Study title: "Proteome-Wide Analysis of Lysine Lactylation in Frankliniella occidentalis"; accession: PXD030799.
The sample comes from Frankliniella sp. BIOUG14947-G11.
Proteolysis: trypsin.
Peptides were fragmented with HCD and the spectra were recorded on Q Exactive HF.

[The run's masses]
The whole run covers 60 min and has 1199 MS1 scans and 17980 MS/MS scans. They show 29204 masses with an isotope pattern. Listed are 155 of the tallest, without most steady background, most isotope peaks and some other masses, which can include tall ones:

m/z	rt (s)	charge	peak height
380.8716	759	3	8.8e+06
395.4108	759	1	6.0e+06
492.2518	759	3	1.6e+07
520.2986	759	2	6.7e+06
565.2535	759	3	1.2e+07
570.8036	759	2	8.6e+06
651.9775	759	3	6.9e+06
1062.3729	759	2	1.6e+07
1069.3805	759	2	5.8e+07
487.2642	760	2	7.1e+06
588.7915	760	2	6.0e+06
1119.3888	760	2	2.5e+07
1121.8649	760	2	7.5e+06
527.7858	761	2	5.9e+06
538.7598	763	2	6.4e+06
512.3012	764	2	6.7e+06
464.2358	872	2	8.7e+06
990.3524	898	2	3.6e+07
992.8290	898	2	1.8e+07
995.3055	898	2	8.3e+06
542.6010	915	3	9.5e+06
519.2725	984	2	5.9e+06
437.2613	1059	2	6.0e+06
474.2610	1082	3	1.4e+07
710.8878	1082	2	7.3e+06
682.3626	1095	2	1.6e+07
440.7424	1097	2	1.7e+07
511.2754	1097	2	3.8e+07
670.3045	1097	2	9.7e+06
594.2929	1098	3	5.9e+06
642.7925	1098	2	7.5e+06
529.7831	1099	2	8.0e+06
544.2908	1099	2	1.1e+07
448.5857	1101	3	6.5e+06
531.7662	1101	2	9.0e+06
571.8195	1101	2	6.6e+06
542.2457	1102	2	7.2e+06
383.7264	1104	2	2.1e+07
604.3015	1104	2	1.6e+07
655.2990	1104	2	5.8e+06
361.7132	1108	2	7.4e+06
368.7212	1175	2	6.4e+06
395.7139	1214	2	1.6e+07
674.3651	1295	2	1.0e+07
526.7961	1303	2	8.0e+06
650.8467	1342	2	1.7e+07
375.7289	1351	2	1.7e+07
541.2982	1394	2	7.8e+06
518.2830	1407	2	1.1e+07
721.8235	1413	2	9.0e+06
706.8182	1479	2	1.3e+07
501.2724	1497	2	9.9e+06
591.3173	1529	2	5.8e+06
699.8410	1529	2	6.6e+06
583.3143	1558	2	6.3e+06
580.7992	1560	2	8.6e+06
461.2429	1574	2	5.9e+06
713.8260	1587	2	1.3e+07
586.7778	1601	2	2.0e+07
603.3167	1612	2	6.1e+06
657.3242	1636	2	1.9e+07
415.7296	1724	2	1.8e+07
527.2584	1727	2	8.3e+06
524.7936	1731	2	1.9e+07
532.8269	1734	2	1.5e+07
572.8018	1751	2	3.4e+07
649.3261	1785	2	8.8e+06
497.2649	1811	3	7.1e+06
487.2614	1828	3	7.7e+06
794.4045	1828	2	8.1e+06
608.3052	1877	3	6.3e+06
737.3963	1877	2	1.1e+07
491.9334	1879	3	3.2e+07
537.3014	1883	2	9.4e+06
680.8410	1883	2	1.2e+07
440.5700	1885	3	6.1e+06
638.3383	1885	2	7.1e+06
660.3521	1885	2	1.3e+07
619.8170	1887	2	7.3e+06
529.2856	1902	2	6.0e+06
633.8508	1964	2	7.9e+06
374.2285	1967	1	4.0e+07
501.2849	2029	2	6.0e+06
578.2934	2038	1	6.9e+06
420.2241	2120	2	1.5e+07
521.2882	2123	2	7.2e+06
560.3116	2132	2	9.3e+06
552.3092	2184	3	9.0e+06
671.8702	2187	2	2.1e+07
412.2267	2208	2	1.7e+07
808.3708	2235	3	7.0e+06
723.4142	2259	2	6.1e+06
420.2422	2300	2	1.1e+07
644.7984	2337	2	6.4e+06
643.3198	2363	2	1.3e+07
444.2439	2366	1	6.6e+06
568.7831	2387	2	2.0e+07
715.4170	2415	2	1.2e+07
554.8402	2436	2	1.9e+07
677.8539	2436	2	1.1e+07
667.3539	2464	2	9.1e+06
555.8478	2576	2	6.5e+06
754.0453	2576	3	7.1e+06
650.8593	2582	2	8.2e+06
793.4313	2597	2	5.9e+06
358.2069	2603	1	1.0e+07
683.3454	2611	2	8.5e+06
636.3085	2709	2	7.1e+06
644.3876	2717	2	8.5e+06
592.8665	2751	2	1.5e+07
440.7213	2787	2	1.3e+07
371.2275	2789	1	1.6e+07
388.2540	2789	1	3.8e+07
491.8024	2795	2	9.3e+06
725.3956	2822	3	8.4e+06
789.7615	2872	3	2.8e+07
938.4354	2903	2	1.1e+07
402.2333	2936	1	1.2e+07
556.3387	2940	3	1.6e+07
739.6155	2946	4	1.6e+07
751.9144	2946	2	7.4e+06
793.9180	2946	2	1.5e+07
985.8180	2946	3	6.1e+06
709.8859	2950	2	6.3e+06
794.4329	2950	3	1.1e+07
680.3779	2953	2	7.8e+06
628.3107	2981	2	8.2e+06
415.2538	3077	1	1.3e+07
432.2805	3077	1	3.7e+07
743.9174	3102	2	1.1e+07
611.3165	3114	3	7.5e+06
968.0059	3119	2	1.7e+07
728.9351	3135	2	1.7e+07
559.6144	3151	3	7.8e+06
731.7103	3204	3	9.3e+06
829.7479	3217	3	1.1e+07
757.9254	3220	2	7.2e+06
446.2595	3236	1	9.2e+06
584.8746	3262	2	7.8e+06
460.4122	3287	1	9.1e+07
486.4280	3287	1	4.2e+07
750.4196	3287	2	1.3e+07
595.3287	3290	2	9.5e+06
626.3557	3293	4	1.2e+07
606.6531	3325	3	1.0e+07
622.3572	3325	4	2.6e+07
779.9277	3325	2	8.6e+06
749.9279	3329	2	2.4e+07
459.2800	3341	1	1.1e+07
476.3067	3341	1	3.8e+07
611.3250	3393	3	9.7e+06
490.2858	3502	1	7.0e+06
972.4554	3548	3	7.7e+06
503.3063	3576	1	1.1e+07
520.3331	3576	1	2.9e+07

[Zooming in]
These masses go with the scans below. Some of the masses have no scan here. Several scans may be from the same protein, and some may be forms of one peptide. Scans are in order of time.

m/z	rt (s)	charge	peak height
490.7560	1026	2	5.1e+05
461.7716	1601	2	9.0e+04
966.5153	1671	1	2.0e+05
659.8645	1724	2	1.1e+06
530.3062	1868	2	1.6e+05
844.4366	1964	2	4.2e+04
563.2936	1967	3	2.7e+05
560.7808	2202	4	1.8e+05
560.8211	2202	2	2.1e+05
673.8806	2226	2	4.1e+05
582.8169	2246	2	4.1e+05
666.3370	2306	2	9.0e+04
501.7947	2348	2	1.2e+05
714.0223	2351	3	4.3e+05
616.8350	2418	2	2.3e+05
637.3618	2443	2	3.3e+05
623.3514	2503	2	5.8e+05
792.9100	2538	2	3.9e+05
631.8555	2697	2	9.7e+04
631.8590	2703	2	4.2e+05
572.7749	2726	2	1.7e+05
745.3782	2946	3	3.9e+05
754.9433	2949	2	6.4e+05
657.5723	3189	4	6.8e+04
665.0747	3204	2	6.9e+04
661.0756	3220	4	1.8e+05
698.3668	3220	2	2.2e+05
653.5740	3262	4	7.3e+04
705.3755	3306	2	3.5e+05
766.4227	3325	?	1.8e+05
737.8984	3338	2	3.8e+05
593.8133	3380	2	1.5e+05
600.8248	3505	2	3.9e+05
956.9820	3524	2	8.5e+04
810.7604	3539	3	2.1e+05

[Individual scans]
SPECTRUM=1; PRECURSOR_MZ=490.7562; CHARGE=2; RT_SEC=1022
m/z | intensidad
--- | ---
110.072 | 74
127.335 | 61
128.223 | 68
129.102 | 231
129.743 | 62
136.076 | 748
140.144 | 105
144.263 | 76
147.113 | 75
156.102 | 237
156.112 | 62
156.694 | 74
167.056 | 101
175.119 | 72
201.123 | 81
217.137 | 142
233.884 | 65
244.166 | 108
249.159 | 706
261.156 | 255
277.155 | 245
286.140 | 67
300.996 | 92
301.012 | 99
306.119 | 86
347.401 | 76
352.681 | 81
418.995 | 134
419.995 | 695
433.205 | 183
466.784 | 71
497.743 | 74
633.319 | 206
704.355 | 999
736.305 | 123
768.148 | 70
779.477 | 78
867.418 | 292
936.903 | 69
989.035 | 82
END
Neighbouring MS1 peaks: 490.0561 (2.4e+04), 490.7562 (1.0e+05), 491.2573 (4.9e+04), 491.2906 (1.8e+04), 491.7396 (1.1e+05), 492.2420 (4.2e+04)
Sequence: LYAK[Lactyl]GDNK, probable
Ion assignments:
129.102,y1-H2O
136.076,imm(Y)
147.113,y1
249.159,a2
261.156,y2
277.155,b2
352.681,y6^2+
433.205,y4
633.319,y5
704.355,y6
867.418,y7

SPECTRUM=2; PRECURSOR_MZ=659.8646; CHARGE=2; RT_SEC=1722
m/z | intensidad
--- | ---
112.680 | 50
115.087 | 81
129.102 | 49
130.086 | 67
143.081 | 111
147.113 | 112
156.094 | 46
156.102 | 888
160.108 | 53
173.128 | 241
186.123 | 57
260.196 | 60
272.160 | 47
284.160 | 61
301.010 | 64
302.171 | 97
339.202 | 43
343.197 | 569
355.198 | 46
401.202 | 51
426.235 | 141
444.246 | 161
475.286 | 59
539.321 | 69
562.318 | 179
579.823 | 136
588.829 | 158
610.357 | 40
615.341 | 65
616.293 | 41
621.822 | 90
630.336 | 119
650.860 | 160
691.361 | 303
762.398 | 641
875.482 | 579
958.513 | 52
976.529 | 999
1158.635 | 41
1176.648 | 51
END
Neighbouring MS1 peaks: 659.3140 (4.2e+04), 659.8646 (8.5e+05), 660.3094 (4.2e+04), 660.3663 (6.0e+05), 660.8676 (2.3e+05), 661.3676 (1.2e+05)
Sequence: AAK[Lactyl]TLAESGSAIK, probable
Ion assignments:
115.087,a2
129.102,y1-H2O
130.086,y1-NH3
143.081,b2
147.113,y1
260.196,y2
272.160,int. AK[Lactyl]
284.160,int. K[Lactyl]T-H2O
302.171,int. K[Lactyl]T
343.197,b3
401.202,int. LAES
426.235,b4-H2O
444.246,b4
475.286,y5
539.321,b5-H2O
562.318,y6
579.823,y11-H2O^2+
588.829,y11^2+
610.357,b6-H2O
615.341,y12-H2O^2+
650.860,precursor-H2O^2+
691.361,y7
762.398,y8
875.482,y9
958.513,y10-H2O
976.529,y10
1158.635,y11-H2O
1176.648,y11

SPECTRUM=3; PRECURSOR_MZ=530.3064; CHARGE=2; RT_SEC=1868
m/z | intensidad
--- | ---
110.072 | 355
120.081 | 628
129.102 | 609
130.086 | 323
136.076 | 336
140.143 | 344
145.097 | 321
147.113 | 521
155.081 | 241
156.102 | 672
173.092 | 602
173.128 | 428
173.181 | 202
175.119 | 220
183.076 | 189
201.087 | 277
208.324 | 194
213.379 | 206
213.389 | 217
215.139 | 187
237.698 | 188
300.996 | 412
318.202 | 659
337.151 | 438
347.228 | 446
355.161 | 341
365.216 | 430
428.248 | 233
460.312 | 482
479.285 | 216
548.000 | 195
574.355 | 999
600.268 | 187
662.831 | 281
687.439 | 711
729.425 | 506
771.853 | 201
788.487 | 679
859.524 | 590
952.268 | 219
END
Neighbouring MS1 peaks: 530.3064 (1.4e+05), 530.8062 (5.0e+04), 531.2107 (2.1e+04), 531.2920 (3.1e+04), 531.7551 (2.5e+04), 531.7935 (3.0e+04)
Sequence: EAATLNLK[Lactyl]K, probable
Ion assignments:
129.102,y1-H2O
130.086,y1-NH3
147.113,y1
173.092,a2
183.076,b2-H2O
201.087,b2
347.228,y2
355.161,b4-H2O
428.248,int. NLK[Lactyl]
460.312,y3
574.355,y4
687.439,y5
788.487,y6
859.524,y7

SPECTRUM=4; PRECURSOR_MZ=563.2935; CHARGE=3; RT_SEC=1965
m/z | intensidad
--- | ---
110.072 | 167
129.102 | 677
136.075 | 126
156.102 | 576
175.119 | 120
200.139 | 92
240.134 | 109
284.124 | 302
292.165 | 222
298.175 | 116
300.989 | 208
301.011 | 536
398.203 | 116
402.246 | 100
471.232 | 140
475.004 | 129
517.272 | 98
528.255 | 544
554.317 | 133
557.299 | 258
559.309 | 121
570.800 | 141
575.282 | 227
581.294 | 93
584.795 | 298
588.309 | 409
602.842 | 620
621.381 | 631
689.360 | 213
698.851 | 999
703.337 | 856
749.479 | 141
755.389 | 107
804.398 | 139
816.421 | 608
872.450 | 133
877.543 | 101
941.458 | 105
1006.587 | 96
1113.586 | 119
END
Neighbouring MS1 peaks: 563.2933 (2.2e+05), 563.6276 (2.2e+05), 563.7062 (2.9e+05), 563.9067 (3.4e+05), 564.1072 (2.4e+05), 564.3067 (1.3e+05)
Sequence: YKPADPK[Lactyl]LDADNIR, probable
Ion assignments:
136.075,imm(Y)
175.119,y1
284.124,int. PAD
292.165,b2
402.246,y3
517.272,y4
557.299,y9^2+
575.282,b5
581.294,int. PADPK[Lactyl]
588.309,y5
698.851,y12^2+
703.337,y6
816.421,y7
872.450,b7
1113.586,y9

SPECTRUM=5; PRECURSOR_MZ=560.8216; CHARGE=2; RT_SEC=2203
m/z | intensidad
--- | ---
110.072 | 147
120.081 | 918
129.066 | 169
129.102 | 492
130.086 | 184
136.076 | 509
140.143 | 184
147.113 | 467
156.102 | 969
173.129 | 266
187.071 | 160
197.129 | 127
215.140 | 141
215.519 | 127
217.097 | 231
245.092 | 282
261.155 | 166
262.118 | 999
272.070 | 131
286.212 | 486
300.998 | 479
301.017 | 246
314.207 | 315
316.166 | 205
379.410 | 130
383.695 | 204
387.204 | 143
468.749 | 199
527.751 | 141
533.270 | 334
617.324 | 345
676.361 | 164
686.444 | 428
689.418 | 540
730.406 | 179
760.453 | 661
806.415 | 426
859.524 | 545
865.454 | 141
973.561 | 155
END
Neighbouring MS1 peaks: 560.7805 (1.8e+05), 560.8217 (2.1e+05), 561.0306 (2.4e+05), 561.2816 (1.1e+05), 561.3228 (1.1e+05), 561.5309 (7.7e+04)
Sequence: FNVAK[Lactyl]TLQK, probable
Ion assignments:
120.081,imm(F)
129.102,y1-H2O
130.086,y1-NH3
147.113,y1
245.092,b2-NH3
262.118,b2
689.418,y5
760.453,y6
859.524,y7
973.561,y8

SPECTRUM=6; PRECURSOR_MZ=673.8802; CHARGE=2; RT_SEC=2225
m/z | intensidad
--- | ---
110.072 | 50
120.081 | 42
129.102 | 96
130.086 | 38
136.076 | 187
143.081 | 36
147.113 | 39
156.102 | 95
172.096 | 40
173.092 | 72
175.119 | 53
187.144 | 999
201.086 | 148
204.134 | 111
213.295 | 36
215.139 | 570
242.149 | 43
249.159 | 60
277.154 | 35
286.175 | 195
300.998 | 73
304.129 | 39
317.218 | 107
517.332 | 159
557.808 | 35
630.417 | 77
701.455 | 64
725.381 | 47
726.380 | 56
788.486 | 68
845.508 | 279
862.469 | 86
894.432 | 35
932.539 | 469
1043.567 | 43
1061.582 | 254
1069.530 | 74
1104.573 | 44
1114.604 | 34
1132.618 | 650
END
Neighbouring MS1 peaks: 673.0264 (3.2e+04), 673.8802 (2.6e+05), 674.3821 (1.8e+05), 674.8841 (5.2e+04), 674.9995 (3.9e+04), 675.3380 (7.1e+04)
Sequence: TLAESGSAIK[Lactyl]LGK, probable
Ion assignments:
129.102,y1-H2O
130.086,y1-NH3
147.113,y1
173.092,int. AE-CO
187.144,a2
201.086,int. AE
204.134,y2
215.139,b2
286.175,b3
317.218,y3
517.332,y4
557.808,y11-H2O^2+
630.417,y5
701.455,y6
788.486,y7
845.508,y8
932.539,y9
1043.567,y10-H2O
1061.582,y10
1114.604,y11-H2O
1132.618,y11

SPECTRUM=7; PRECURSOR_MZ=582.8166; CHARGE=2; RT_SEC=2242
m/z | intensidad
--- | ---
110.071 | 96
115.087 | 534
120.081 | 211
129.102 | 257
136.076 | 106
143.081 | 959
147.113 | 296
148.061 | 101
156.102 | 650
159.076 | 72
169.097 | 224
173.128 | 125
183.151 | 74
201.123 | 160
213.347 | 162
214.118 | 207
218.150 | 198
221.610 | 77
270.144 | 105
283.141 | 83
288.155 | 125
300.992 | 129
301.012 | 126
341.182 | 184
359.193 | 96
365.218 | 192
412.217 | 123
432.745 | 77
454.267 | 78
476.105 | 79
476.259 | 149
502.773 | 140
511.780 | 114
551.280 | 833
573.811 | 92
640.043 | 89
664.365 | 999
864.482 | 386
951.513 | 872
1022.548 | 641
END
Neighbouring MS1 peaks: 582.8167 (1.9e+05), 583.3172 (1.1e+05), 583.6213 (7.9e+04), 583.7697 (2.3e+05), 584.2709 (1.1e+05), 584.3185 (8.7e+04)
Sequence: AAASK[Lactyl]LGEFAK, probable
Ion assignments:
115.087,a2
120.081,imm(F)
129.102,y1-H2O
143.081,b2
147.113,y1
159.076,int. AS
201.123,y2-NH3
214.118,b3
218.150,y2
270.144,int. SK[Lactyl]-H2O
283.141,b4-H2O
288.155,int. SK[Lactyl]
341.182,int. ASK[Lactyl]-H2O
359.193,int. ASK[Lactyl]
365.218,y3
432.745,y7^2+
476.259,y8^2+
502.773,y9-H2O^2+
511.780,y9^2+
551.280,y5
573.811,precursor-H2O^2+
664.365,y6
864.482,y7
951.513,y8
1022.548,y9

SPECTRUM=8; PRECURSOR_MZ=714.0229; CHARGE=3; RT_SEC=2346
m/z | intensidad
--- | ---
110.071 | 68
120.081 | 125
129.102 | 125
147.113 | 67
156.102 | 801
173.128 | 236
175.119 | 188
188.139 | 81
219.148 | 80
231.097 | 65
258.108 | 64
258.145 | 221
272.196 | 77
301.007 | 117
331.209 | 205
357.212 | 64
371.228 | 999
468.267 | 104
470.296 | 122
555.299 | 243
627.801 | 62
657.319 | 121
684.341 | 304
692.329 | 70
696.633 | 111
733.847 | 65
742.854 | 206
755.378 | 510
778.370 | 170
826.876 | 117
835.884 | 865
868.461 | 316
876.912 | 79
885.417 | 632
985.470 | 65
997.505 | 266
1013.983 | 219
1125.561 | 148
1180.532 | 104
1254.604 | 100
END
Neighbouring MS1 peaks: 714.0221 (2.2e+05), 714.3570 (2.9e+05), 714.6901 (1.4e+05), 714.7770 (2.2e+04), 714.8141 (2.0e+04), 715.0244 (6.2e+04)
Sequence: LGK[Lactyl]VDATEEQELAESHGVR, probable
Ion assignments:
110.071,imm(H)
175.119,y1
231.097,int. TE
258.108,int. EQ
258.145,int. GK[Lactyl]
331.209,y3
357.212,int. GK[Lactyl]V
371.228,b3
468.267,y4
470.296,b4
555.299,y5
627.801,y11^2+
657.319,y17^3+
684.341,y6
692.329,y12^2+
733.847,y13-H2O^2+
742.854,y13^2+
755.378,y7
778.370,y14^2+
826.876,y15-H2O^2+
835.884,y15^2+
868.461,y8
876.912,y16-NH3^2+
885.417,y16^2+
985.470,y17^2+
997.505,y9
1013.983,y18^2+
1125.561,y10
1254.604,y11

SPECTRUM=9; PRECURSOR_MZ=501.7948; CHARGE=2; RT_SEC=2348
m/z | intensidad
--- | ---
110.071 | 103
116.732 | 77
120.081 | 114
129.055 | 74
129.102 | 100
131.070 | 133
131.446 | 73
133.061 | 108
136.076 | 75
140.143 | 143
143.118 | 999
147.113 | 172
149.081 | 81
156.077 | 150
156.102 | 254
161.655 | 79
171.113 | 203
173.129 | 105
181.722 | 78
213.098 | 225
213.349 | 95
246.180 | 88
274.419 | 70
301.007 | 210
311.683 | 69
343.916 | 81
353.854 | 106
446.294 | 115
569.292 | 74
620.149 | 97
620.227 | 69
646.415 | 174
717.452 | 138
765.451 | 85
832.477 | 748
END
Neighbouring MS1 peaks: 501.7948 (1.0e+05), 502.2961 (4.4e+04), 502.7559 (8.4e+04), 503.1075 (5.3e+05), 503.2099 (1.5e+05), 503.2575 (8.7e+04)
Sequence: GIDAK[Lactyl]SLVK, probable
Ion assignments:
129.102,y1-H2O
143.118,a2
147.113,y1
171.113,b2
246.180,y2
446.294,y4
646.415,y5
717.452,y6
832.477,y7

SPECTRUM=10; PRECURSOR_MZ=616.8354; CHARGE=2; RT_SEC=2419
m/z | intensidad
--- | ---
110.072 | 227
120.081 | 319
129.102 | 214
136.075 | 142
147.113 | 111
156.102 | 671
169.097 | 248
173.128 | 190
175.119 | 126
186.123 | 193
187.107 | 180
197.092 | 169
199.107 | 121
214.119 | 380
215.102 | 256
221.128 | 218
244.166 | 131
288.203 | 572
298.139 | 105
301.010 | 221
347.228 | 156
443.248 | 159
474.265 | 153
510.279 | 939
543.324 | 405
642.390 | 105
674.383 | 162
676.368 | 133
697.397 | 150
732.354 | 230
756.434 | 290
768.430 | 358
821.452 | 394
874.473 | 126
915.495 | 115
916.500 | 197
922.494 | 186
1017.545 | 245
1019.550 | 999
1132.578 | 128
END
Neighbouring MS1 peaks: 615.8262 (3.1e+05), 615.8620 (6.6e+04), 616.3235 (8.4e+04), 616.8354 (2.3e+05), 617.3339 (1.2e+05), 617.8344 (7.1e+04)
Sequence: VNPTFK[Lactyl]ADLR, probable
Ion assignments:
120.081,imm(F)
175.119,y1
186.123,a2
197.092,b2-NH3
199.107,int. PT
214.119,b2
288.203,y2
474.265,y4
510.279,y8^2+
674.383,y5
732.354,int. PTFK[Lactyl]AD
821.452,y6
922.494,y7
1019.550,y8

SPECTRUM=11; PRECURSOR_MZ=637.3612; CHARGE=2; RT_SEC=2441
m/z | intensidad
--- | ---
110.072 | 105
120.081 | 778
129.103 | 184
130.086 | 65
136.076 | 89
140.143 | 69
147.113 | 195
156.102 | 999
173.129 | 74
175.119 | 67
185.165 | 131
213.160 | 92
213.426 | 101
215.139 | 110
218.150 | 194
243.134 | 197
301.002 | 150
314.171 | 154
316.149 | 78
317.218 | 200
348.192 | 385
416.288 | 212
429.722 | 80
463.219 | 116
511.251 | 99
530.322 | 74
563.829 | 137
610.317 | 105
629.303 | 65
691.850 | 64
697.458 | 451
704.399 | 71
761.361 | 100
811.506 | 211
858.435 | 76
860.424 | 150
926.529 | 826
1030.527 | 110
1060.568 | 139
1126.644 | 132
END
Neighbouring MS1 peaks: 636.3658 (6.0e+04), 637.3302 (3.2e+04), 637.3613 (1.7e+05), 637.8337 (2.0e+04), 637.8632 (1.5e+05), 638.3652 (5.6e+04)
Sequence: FK[Lactyl]DNPAIVVAK, probable
Ion assignments:
120.081,imm(F)
129.103,y1-H2O
130.086,y1-NH3
147.113,y1
185.165,int. IV-CO
213.160,int. IV
218.150,y2
316.149,int. K[Lactyl]D
317.218,y3
348.192,b2
416.288,y4
429.722,b7^2+
463.219,b3
563.829,y10^2+
697.458,y7
811.506,y8
858.435,b7
926.529,y9
1126.644,y10

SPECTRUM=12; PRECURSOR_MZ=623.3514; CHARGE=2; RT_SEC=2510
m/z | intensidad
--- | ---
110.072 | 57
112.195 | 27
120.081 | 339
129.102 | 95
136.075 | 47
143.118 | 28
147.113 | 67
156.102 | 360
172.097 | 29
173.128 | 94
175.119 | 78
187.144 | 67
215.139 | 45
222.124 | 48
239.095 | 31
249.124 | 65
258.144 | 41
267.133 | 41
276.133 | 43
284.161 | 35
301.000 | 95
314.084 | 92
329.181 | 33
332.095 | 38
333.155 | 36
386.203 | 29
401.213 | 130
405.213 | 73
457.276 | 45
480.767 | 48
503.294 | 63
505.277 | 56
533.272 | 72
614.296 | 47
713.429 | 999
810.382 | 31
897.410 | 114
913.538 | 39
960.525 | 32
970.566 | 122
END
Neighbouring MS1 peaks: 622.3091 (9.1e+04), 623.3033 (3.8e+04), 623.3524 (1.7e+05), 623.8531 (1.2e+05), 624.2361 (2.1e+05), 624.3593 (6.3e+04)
Sequence: GAFGK[Lactyl]PLGTVAR, uncertain
Ion assignments:
120.081,imm(F)
175.119,y1
258.144,int. GK[Lactyl]
276.133,b3
329.181,int. GTVA
333.155,b4
405.213,int. FGK[Lactyl]
457.276,y8^2+
503.294,y5
505.277,a5
533.272,b5
713.429,y7
913.538,y8
970.566,y9

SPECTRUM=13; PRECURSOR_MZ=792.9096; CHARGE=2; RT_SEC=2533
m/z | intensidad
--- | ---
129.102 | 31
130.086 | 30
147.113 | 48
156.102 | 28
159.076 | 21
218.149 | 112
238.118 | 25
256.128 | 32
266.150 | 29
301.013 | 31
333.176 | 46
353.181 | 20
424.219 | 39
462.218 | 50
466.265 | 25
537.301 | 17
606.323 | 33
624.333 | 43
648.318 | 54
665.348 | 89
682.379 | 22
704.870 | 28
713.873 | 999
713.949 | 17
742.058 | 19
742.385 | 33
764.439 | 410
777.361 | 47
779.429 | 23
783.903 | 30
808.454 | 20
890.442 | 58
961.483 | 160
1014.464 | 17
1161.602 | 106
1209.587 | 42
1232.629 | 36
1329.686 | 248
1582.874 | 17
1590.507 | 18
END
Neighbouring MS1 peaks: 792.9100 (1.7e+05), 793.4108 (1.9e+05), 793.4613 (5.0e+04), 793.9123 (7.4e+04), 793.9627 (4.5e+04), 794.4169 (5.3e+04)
Sequence: TGPPAK[Lactyl]ALESVEDAK, probable
Ion assignments:
129.102,y1-H2O
130.086,y1-NH3
147.113,y1
159.076,b2
218.149,y2
238.118,b3-H2O
256.128,b3
266.150,int. PPA
333.176,y3
353.181,b4
424.219,b5
462.218,y4
466.265,int. PPAK[Lactyl]
537.301,int. PPAK[Lactyl]A
606.323,b6-H2O
624.333,b6
648.318,y6
665.348,y12^2+
682.379,int. PAK[Lactyl]ALE
704.870,y13-H2O^2+
713.873,y13^2+
742.385,y14^2+
777.361,y7
783.903,precursor-H2O^2+
808.454,b8
890.442,y8
961.483,y9
1161.602,y10
1232.629,y11
1329.686,y12

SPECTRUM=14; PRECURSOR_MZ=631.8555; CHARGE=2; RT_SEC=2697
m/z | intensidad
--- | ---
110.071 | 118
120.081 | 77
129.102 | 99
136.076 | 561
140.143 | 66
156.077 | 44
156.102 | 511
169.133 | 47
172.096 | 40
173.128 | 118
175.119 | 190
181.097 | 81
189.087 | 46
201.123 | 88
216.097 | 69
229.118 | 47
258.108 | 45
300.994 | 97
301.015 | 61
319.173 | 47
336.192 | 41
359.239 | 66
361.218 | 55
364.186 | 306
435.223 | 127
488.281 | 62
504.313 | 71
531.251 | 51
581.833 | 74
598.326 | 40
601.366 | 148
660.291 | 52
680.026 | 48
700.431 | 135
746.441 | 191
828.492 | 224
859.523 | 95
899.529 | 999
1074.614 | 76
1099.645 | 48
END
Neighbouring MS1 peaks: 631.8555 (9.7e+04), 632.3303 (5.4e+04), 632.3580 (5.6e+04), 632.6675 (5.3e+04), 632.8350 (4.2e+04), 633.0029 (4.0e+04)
Sequence: YK[Lactyl]AQVIEALR, probable
Ion assignments:
136.076,imm(Y)
175.119,y1
336.192,a2
359.239,y3
364.186,b2
435.223,b3
488.281,y4
601.366,y5
700.431,y6
828.492,y7
899.529,y8
1099.645,y9

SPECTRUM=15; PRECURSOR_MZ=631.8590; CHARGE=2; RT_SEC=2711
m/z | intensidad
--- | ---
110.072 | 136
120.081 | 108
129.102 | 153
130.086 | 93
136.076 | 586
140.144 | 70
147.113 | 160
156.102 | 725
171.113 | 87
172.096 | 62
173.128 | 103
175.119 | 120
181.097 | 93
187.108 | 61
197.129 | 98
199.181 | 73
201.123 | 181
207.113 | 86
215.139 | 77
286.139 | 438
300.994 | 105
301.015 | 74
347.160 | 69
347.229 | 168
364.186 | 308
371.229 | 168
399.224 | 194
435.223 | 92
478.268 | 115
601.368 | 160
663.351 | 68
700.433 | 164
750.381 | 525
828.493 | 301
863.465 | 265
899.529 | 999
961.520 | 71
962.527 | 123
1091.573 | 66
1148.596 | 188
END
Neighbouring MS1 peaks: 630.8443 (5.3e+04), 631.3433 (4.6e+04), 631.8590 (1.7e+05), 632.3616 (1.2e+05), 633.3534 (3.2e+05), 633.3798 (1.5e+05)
The same precursor as scan 14 and at about the same time. The peaks in common include that scan's b2, b3, y1, y5, y6, y7 and y8.
Sequence: YK[Lactyl]AQVIEALR, probable
Ion assignments:
136.076,imm(Y)
175.119,y1
347.160,b2-NH3
364.186,b2
435.223,b3
601.368,y5
700.433,y6
828.493,y7
899.529,y8

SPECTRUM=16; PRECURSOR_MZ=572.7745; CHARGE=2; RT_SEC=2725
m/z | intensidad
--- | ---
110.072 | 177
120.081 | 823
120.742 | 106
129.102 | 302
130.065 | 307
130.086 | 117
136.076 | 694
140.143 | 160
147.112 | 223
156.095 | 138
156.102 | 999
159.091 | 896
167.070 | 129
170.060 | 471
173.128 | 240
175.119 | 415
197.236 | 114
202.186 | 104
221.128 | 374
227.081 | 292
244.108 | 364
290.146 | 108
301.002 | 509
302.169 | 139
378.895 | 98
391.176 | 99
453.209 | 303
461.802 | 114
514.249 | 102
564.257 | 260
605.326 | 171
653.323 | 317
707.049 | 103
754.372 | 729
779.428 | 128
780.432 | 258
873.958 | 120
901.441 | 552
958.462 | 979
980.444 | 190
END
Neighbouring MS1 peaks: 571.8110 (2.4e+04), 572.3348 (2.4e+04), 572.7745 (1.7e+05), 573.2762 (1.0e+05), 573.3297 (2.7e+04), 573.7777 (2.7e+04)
Sequence: WGFTK[Lactyl]YDR, probable
Ion assignments:
120.081,imm(F)
136.076,imm(Y)
159.091,imm(W)
175.119,y1
244.108,b2
290.146,y2
302.169,int. TK[Lactyl]
391.176,b3
453.209,y3
564.257,precursor-NH3^2+
653.323,y4
754.372,y5
901.441,y6
958.462,y7

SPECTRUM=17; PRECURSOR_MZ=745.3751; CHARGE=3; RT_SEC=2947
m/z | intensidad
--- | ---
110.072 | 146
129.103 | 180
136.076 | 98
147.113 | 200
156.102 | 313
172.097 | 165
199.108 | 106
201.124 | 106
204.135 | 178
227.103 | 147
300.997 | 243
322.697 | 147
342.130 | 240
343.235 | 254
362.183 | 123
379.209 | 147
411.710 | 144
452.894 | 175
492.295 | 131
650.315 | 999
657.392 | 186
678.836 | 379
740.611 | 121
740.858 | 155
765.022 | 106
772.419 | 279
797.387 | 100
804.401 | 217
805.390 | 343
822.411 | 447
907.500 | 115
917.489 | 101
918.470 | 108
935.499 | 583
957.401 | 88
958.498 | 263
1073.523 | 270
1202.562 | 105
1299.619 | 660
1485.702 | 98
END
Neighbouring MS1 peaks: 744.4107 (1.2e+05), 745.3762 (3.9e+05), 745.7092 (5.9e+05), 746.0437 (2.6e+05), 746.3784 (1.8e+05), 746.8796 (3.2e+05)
Sequence: QHLLSQDLPEDWDK[Lactyl]NPVK, probable
Ion assignments:
110.072,imm(H)
129.103,y1-H2O
147.113,y1
199.108,int. PE-CO
201.124,int. LS
227.103,int. PE
342.130,int. PED
343.235,y3
362.183,b3-NH3
379.209,b3
411.710,b7^2+
492.295,b4
650.315,y10^2+
657.392,y5
772.419,y6
804.401,b7-H2O
805.390,b7-NH3
822.411,b7
907.500,a8
917.489,b8-H2O
918.470,b8-NH3
935.499,b8
958.498,y7
1073.523,y8
1202.562,y9
1299.619,y10

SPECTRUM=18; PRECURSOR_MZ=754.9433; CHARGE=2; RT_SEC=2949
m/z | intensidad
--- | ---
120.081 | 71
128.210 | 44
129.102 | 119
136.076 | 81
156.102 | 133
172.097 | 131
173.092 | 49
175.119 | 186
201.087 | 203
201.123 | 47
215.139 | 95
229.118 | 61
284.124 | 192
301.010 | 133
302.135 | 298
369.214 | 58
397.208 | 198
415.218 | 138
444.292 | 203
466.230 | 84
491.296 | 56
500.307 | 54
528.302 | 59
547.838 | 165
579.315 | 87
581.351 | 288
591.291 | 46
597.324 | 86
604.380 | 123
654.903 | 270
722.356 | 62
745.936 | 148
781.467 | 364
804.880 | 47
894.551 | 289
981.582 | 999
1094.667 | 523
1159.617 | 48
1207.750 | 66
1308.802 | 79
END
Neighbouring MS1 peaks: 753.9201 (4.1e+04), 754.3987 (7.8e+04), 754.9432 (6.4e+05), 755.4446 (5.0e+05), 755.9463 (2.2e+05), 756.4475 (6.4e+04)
Sequence: AETLLSIK[Lactyl]HGLVR, probable
Ion assignments:
173.092,a2
175.119,y1
201.087,b2
201.123,int. LS
215.139,int. TL
284.124,b3-H2O
302.135,b3
397.208,b4-H2O
415.218,b4
444.292,y4
491.296,y8^2+
500.307,a5
528.302,b5
547.838,y9^2+
581.351,y5
597.324,b6-H2O
604.380,y10^2+
654.903,y11^2+
745.936,precursor-H2O^2+
781.467,y6
894.551,y7
981.582,y8
1094.667,y9
1207.750,y10
1308.802,y11

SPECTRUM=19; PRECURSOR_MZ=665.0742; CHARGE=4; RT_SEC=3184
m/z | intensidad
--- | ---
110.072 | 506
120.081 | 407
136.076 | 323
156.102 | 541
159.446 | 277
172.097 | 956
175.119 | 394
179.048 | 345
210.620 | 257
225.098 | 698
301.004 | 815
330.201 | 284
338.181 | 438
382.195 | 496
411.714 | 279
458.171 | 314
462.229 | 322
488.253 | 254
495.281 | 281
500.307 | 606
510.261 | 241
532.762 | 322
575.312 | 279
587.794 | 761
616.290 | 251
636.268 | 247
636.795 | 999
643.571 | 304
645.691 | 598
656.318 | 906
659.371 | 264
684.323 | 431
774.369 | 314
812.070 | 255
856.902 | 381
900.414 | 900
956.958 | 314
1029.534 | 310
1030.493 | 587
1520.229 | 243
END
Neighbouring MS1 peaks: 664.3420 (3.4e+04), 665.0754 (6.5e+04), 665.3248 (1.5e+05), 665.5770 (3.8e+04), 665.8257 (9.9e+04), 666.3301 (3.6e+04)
Sequence: SHLLM[Oxidation]FLSK[hydroxyisobutyryl]EAGHFDQHLESAR isolated at M+2, outside chance
Ion assignments:
110.072,imm(H)
120.081,imm(F)
175.119,y1
225.098,b2
338.181,b3
411.714,y7-H2O^2+
462.229,y4
575.312,y5
684.323,y12^2+

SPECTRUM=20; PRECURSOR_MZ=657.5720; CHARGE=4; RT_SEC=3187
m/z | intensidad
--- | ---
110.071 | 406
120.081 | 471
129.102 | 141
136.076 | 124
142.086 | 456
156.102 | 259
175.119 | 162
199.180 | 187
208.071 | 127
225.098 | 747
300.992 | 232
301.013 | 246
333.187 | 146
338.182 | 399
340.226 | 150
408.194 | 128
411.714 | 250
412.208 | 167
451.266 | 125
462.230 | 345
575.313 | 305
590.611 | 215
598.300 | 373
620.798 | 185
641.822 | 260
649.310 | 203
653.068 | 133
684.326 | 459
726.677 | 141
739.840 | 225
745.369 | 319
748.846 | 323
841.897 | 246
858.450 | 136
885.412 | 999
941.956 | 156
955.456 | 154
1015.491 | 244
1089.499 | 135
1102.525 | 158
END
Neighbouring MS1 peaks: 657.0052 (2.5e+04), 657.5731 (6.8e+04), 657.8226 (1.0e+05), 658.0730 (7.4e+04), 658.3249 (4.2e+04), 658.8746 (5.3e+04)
Sequence: SHLLM[Oxidation]FLSK[Carboxymethyl]EAGHFDQHLESAR, favoured
Ion assignments:
110.071,imm(H)
120.081,imm(F)
175.119,y1
225.098,b2
333.187,y3
338.182,b3
408.194,int. LM[Oxidation]F
411.714,y7-H2O^2+
412.208,y7-NH3^2+
451.266,b4
462.230,y4
575.313,y5
590.611,y15^3+
598.300,b5
653.068,precursor-H2O^4+
684.326,y12^2+
739.840,y13-H2O^2+
745.369,b6
748.846,y13^2+
841.897,y14^2+
858.450,b7
885.412,y15^2+
941.956,y16^2+
955.456,y8
1015.491,y17^2+
1102.525,y9

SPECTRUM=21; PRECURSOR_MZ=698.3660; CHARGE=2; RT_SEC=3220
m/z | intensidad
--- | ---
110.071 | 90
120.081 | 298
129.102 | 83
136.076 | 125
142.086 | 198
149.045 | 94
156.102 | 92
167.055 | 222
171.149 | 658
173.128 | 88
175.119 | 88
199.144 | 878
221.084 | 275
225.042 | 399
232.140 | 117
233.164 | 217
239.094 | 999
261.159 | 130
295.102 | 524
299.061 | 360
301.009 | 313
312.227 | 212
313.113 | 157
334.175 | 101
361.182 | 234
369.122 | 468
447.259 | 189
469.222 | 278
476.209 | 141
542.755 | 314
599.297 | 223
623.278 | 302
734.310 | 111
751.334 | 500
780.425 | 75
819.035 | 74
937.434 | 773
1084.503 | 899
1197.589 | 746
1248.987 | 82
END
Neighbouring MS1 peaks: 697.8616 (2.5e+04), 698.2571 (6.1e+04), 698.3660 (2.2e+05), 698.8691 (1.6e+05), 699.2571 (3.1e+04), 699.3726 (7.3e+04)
Sequence: VVLFK[Carboxymethyl]QFDEGR, favoured
Ion assignments:
120.081,imm(F)
171.149,a2
175.119,y1
199.144,b2
232.140,y2
233.164,int. LF-CO
261.159,int. LF
312.227,b3
334.175,int. FK[Carboxymethyl]
361.182,y3
447.259,int. LFK[Carboxymethyl]
469.222,y7^2+
476.209,y4
542.755,y8^2+
599.297,y9^2+
623.278,y5
734.310,y6-NH3
751.334,y6
937.434,y7
1084.503,y8
1197.589,y9

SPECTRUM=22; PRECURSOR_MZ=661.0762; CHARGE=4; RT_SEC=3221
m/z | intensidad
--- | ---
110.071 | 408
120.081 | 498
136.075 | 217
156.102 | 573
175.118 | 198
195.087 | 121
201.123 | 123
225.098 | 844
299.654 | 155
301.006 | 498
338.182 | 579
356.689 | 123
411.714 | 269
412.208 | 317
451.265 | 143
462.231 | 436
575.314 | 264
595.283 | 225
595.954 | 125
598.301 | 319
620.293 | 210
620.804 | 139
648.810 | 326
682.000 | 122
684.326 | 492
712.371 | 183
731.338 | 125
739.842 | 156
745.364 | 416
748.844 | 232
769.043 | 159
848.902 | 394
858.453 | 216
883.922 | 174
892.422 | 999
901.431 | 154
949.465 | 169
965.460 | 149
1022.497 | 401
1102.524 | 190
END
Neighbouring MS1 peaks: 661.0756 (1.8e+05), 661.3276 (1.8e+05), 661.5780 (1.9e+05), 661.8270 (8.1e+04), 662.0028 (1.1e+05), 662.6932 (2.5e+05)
Sequence: SHLLM[Oxidation]FLSK[Lactyl]EAGHFDQHLESAR, probable
Ion assignments:
110.071,imm(H)
120.081,imm(F)
175.118,y1
195.087,int. GH
201.123,int. LS
225.098,b2
299.654,b5^2+
338.182,b3
356.689,y6^2+
411.714,y7-H2O^2+
412.208,y7-NH3^2+
451.265,b4
462.231,y4
575.314,y5
595.283,y15^3+
598.301,b5
620.293,y10^2+
648.810,y11^2+
682.000,y17^3+
684.326,y12^2+
712.371,y6
739.842,y13-H2O^2+
745.364,b6
748.844,y13^2+
848.902,y14^2+
858.453,b7
892.422,y15^2+
901.431,b15^2+
965.460,b16^2+
1022.497,y17^2+
1102.524,y9

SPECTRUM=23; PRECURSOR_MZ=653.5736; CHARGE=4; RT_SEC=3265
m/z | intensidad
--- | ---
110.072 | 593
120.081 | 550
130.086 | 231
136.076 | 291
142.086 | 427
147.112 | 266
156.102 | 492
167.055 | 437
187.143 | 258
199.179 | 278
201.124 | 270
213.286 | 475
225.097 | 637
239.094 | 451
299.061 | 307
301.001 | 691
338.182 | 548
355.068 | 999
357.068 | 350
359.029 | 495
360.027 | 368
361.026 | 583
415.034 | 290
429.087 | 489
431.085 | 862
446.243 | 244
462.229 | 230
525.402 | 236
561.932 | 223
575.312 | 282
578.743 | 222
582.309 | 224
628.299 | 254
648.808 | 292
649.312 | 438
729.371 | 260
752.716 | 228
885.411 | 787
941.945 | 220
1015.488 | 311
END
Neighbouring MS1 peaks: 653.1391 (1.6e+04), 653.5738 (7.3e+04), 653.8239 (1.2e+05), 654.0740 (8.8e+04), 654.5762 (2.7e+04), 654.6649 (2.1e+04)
Sequence: SHLLMFLSK[Carboxymethyl]EAGHFDQHLESAR, outside chance
Ion assignments:
110.072,imm(H)
120.081,imm(F)
225.097,b2
338.182,b3
462.229,y4
575.312,y5
582.309,b5
628.299,y16^3+
648.808,y11^2+
649.312,precursor-NH3^4+
729.371,b6
885.411,y15^2+
941.945,y16^2+
1015.488,y17^2+

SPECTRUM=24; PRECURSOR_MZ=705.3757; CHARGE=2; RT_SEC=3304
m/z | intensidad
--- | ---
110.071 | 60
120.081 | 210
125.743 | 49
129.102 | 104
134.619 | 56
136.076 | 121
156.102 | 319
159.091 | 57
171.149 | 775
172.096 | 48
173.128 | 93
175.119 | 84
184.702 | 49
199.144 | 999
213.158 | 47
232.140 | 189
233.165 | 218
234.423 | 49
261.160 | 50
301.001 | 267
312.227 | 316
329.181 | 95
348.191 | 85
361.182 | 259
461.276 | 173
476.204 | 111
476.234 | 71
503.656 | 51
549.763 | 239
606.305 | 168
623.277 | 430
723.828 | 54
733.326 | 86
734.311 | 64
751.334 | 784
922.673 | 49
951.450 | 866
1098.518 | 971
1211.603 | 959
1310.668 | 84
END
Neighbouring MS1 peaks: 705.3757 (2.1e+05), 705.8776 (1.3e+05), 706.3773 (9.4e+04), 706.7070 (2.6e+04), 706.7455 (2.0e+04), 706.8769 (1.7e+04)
Sequence: VVLFK[Lactyl]QFDEGR, probable
Ion assignments:
120.081,imm(F)
171.149,a2
175.119,y1
199.144,b2
213.158,int. VL
232.140,y2
233.165,int. LF-CO
261.160,int. LF
312.227,b3
329.181,int. K[Lactyl]Q
348.191,int. FK[Lactyl]
361.182,y3
461.276,int. LFK[Lactyl]
476.204,y4
476.234,y7^2+
549.763,y8^2+
606.305,y9^2+
623.277,y5
733.326,y6-H2O
734.311,y6-NH3
751.334,y6
951.450,y7
1098.518,y8
1211.603,y9
1310.668,y10

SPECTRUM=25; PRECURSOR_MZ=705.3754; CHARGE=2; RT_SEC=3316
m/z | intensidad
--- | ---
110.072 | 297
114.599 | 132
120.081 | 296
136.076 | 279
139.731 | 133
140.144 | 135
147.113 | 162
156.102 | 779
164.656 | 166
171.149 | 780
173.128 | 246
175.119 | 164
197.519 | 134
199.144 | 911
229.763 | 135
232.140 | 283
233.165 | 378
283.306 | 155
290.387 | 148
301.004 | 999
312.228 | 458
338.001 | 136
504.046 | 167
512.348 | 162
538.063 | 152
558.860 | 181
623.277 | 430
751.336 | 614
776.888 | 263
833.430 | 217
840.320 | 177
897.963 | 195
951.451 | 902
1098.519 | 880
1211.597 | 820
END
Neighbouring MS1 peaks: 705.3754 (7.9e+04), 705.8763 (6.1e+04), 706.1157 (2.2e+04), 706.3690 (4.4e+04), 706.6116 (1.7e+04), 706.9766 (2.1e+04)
Same precursor as scan 24 and at about the same time. Shared peaks include that scan's b3, y1, y2, y5, y6, y7, y8 and y9.
Sequence: VVLFK[Lactyl]QFDEGR, probable
Ion assignments:
120.081,imm(F)
171.149,a2
175.119,y1
199.144,b2
232.140,y2
312.228,b3
623.277,y5
751.336,y6
951.451,y7
1098.519,y8
1211.597,y9

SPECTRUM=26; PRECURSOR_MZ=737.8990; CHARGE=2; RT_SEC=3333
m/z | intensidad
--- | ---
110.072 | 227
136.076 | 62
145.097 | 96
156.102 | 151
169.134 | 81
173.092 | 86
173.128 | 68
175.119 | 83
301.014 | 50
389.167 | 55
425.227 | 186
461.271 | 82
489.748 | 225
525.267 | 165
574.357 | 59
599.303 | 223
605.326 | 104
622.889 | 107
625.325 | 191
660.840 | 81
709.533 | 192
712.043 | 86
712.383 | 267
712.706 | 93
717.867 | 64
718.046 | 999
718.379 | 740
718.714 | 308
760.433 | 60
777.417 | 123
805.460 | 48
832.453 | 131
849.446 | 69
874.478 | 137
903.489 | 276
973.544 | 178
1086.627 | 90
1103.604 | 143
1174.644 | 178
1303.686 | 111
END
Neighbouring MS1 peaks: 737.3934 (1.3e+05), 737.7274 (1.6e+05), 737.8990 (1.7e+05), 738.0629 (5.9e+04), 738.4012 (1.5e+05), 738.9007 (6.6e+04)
Sequence: TASEIVNWLNK[Lactyl]K, outside chance / TASEIVNWLNKK[Lactyl], outside chance
Same sequence; the site is what is uncertain.
Ion assignments for the first candidate:
145.097,a2
173.092,b2
389.167,b4
461.271,y3
574.357,y4
760.433,y5
874.478,y6
973.544,y7
1086.627,y8

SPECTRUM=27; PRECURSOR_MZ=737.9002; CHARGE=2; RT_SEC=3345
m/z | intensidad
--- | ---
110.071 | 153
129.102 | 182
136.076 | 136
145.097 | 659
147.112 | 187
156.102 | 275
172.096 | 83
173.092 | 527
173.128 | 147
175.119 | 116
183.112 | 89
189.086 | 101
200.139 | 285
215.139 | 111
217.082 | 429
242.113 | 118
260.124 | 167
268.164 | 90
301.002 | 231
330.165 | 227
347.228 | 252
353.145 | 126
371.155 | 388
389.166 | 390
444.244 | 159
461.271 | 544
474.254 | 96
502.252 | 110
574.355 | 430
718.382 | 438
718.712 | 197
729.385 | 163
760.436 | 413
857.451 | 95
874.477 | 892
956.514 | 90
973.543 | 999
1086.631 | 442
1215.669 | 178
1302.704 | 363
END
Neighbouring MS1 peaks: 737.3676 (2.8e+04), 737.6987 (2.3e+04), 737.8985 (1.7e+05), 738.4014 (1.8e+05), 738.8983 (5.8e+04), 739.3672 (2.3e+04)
Sequence: TASEIVNWLNK[Lactyl]K, probable
Ion assignments:
129.102,y1-H2O
145.097,a2
147.112,y1
173.092,b2
189.086,int. SE-CO
217.082,int. SE
242.113,b3-H2O
260.124,b3
330.165,int. SEI
347.228,y2
371.155,b4-H2O
389.166,b4
444.244,y3-NH3
461.271,y3
474.254,a5
502.252,b5
574.355,y4
729.385,precursor-NH3^2+
760.436,y5
857.451,y6-NH3
874.477,y6
956.514,y7-NH3
973.543,y7
1086.631,y8
1215.669,y9
1302.704,y10

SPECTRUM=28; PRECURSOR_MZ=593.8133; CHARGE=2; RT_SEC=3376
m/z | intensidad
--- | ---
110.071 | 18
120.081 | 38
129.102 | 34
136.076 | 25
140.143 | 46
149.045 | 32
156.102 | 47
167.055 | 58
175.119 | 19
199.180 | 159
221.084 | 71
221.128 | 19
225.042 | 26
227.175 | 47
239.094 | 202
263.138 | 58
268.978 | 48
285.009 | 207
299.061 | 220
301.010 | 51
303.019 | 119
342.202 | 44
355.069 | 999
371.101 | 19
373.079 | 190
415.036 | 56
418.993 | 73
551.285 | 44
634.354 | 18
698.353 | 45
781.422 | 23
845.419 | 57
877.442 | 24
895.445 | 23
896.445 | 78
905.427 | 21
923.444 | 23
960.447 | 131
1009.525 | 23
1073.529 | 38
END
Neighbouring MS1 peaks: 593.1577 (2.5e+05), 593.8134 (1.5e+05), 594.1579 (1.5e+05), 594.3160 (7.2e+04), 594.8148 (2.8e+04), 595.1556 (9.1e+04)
Sequence: ILDFFGM[Oxidation]K[Lactyl]K, favoured
Ion assignments:
120.081,imm(F)
129.102,y1-H2O
199.180,a2
227.175,b2
342.202,b3
551.285,y4
634.354,y5-CH4SO
698.353,y5
781.422,y6-CH4SO
845.419,y6
896.445,y7-CH4SO
960.447,y7
1073.529,y8

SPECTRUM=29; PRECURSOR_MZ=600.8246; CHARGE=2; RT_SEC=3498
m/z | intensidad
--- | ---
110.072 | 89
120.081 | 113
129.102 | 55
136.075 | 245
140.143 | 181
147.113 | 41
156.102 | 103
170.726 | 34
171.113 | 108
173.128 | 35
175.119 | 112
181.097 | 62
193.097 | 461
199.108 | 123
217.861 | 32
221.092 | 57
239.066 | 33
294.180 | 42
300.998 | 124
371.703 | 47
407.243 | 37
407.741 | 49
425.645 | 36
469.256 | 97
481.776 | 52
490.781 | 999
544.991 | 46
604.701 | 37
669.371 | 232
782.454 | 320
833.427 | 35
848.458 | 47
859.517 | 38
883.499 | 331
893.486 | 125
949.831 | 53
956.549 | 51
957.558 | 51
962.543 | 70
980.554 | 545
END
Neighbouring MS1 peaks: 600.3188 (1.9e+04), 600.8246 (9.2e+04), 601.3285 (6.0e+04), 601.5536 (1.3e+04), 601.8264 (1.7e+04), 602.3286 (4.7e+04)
Sequence: GYPTLK[Lactyl]FFR, probable
Ion assignments:
120.081,imm(F)
136.075,imm(Y)
171.113,int. PT-CO
175.119,y1
181.097,int. PT-H2O
193.097,a2
199.108,int. PT
221.092,b2
469.256,y3
481.776,y7-H2O^2+
490.781,y7^2+
669.371,y4
782.454,y5
883.499,y6
962.543,y7-H2O
980.554,y7

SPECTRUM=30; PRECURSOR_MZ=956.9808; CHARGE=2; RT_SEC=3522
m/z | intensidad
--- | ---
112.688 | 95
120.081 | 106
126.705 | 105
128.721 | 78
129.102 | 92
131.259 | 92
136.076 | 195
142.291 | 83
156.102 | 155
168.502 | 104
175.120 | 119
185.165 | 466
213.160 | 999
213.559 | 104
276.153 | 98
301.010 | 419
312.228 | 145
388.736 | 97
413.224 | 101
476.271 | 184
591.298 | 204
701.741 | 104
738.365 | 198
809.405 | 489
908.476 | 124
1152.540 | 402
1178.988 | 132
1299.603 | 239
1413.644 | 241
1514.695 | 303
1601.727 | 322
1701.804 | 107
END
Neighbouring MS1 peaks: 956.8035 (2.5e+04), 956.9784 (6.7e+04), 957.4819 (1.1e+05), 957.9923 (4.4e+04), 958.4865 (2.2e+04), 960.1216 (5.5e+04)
Sequence: VLVSTNFDEVAFDK[Lactyl]EK, probable
Ion assignments:
120.081,imm(F)
129.102,y1-H2O
185.165,a2
213.160,b2
276.153,y2
312.228,b3
476.271,y3
591.298,y4
738.365,y5
809.405,y6
908.476,y7
1152.540,y9
1299.603,y10
1413.644,y11
1514.695,y12
1601.727,y13

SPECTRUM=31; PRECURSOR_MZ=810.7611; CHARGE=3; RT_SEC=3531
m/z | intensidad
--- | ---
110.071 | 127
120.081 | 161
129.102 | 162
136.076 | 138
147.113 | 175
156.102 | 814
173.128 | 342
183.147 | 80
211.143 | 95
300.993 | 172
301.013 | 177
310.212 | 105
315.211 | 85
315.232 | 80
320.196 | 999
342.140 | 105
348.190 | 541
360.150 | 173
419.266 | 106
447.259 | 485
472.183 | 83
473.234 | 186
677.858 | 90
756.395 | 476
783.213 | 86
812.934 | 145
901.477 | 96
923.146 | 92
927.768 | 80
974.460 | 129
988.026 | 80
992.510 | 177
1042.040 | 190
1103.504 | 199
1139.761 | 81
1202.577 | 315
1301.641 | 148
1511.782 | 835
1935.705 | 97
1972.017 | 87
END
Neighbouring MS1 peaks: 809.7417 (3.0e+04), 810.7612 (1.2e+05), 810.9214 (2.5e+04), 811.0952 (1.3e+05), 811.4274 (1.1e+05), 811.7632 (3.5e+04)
Sequence: K[Lactyl]FVSSNALPLVVEFNHETAQK, probable
Ion assignments:
110.071,imm(H)
120.081,imm(F)
129.102,y1-H2O
147.113,y1
173.128,a1
183.147,int. LP-CO
211.143,int. LP
310.212,int. PLV
320.196,a2
348.190,b2
360.150,int. SSNA
419.266,a3
447.259,b3
756.395,y13^2+
812.934,y14^2+
901.477,b8-H2O
974.460,y8
992.510,b17^2+
1042.040,y19^2+
1103.504,y9
1202.577,y10
1301.641,y11
1511.782,y13

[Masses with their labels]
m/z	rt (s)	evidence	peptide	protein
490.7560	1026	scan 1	LYAK[Lactyl]GDNK	Protein disulfide-isomerase (A0A6J1RV84)
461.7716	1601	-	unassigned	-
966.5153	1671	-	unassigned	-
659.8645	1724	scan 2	AAK[Lactyl]TLAESGSAIK	Protein disulfide-isomerase (A0A6J1RV84)
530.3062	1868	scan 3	EAATLNLK[Lactyl]K	Protein phosphatase PP2A regulatory subunit A (A0A6J1SRG4)
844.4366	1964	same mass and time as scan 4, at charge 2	YKPADPK[Lactyl]LDADNIR	Protein disulfide-isomerase (A0A6J1RV84)
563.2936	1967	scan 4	YKPADPK[Lactyl]LDADNIR	Protein disulfide-isomerase (A0A6J1RV84)
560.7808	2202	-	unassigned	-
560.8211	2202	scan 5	FNVAK[Lactyl]TLQK	Protein phosphatase PP2A regulatory subunit A (A0A6J1SRG4)
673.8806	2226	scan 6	TLAESGSAIK[Lactyl]LGK	Protein disulfide-isomerase (A0A6J1RV84)
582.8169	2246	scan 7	AAASK[Lactyl]LGEFAK	Protein phosphatase PP2A regulatory subunit A (A0A6J1SRG4)
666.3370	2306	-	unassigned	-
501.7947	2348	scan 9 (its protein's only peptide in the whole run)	GIDAK[Lactyl]SLVK	Ryanodine receptor (A0A9C6U8W4) (rests on one peptide)
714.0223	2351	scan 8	LGK[Lactyl]VDATEEQELAESHGVR	Protein disulfide-isomerase (A0A6J1RV84)
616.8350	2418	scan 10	VNPTFK[Lactyl]ADLR	Protein phosphatase PP2A regulatory subunit A (A0A6J1SRG4)
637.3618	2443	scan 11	FK[Lactyl]DNPAIVVAK	Protein disulfide-isomerase (A0A6J1RV84)
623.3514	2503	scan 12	GAFGK[Lactyl]PLGTVAR (only a guess)	Large ribosomal subunit protein uL16 (A0A6J1S3U0), if the peptide is right
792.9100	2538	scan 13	TGPPAK[Lactyl]ALESVEDAK	Protein disulfide-isomerase (A0A6J1RV84)
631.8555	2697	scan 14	YK[Lactyl]AQVIEALR	Large ribosomal subunit protein uL16 (A0A6J1S3U0)
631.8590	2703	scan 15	YK[Lactyl]AQVIEALR	Large ribosomal subunit protein uL16 (A0A6J1S3U0)
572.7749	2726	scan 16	WGFTK[Lactyl]YDR	Large ribosomal subunit protein uL16 (A0A6J1S3U0)
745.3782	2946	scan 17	QHLLSQDLPEDWDK[Lactyl]NPVK	Protein disulfide-isomerase (A0A6J1RV84)
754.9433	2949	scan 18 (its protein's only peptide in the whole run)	AETLLSIK[Lactyl]HGLVR	Programmed cell death protein 4 (A0A6J1S5A2) (rests on one peptide)
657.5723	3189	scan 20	SHLLM[Oxidation]FLSK[Carboxymethyl]EAGHFDQHLESAR (uncertain)	Protein disulfide-isomerase (A0A6J1RV84), if the peptide is right
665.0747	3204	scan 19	SHLLM[Oxidation]FLSK[hydroxyisobutyryl]EAGHFDQHLESAR isolated at M+2 (only a guess)	Protein disulfide-isomerase (A0A6J1RV84), if the peptide is right
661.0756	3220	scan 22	SHLLM[Oxidation]FLSK[Lactyl]EAGHFDQHLESAR	Protein disulfide-isomerase (A0A6J1RV84)
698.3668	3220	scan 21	VVLFK[Carboxymethyl]QFDEGR (uncertain)	Protein disulfide-isomerase (A0A6J1RV84), if the peptide is right
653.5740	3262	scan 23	SHLLMFLSK[Carboxymethyl]EAGHFDQHLESAR (only a guess)	Protein disulfide-isomerase (A0A6J1RV84), if the peptide is right
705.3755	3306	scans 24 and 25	VVLFK[Lactyl]QFDEGR	Protein disulfide-isomerase (A0A6J1RV84)
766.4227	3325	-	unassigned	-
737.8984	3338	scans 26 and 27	TASEIVNWLNK[Lactyl]K	Protein disulfide-isomerase (A0A6J1RV84)
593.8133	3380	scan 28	ILDFFGM[Oxidation]K[Lactyl]K (uncertain)	Protein disulfide-isomerase (A0A6J1RV84), if the peptide is right
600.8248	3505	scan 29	GYPTLK[Lactyl]FFR	Protein disulfide-isomerase (A0A6J1RV84)
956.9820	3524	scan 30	VLVSTNFDEVAFDK[Lactyl]EK	Protein disulfide-isomerase (A0A6J1RV84)
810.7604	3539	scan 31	K[Lactyl]FVSSNALPLVVEFNHETAQK	Protein disulfide-isomerase (A0A6J1RV84)

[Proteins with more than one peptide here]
- Scans 1, 2, 4, 6, 8, 11, 13, 17, 22, 24, 25, 27, 29, 30 and 31: 14 peptides of Protein disulfide-isomerase (LOC113202737, A0A6J1RV84, Frankliniella occidentalis). These scans cover residues 67-107, 119-145, 202-212, 226-246, 254-275, 326-339, 352-385, 413-423 and 444-451 of its 497 residues. Scans 19, 20, 21, 23, 26 and 28 may belong here too.
- Scans 3, 5, 7 and 10: 4 peptides of Protein phosphatase PP2A regulatory subunit A (LOC113208898, A0A6J1SRG4, Frankliniella occidentalis). These scans cover residues 160-169, 186-196, 462-470 and 540-548 of its 590 residues.
- Scans 14, 15 and 16: 2 peptides of Large ribosomal subunit protein uL16 (LOC113204787, A0A6J1S3U0, Frankliniella occidentalis). These scans cover residues 144-153 and 171-178 of its 220 residues. Scan 12 may belong here too.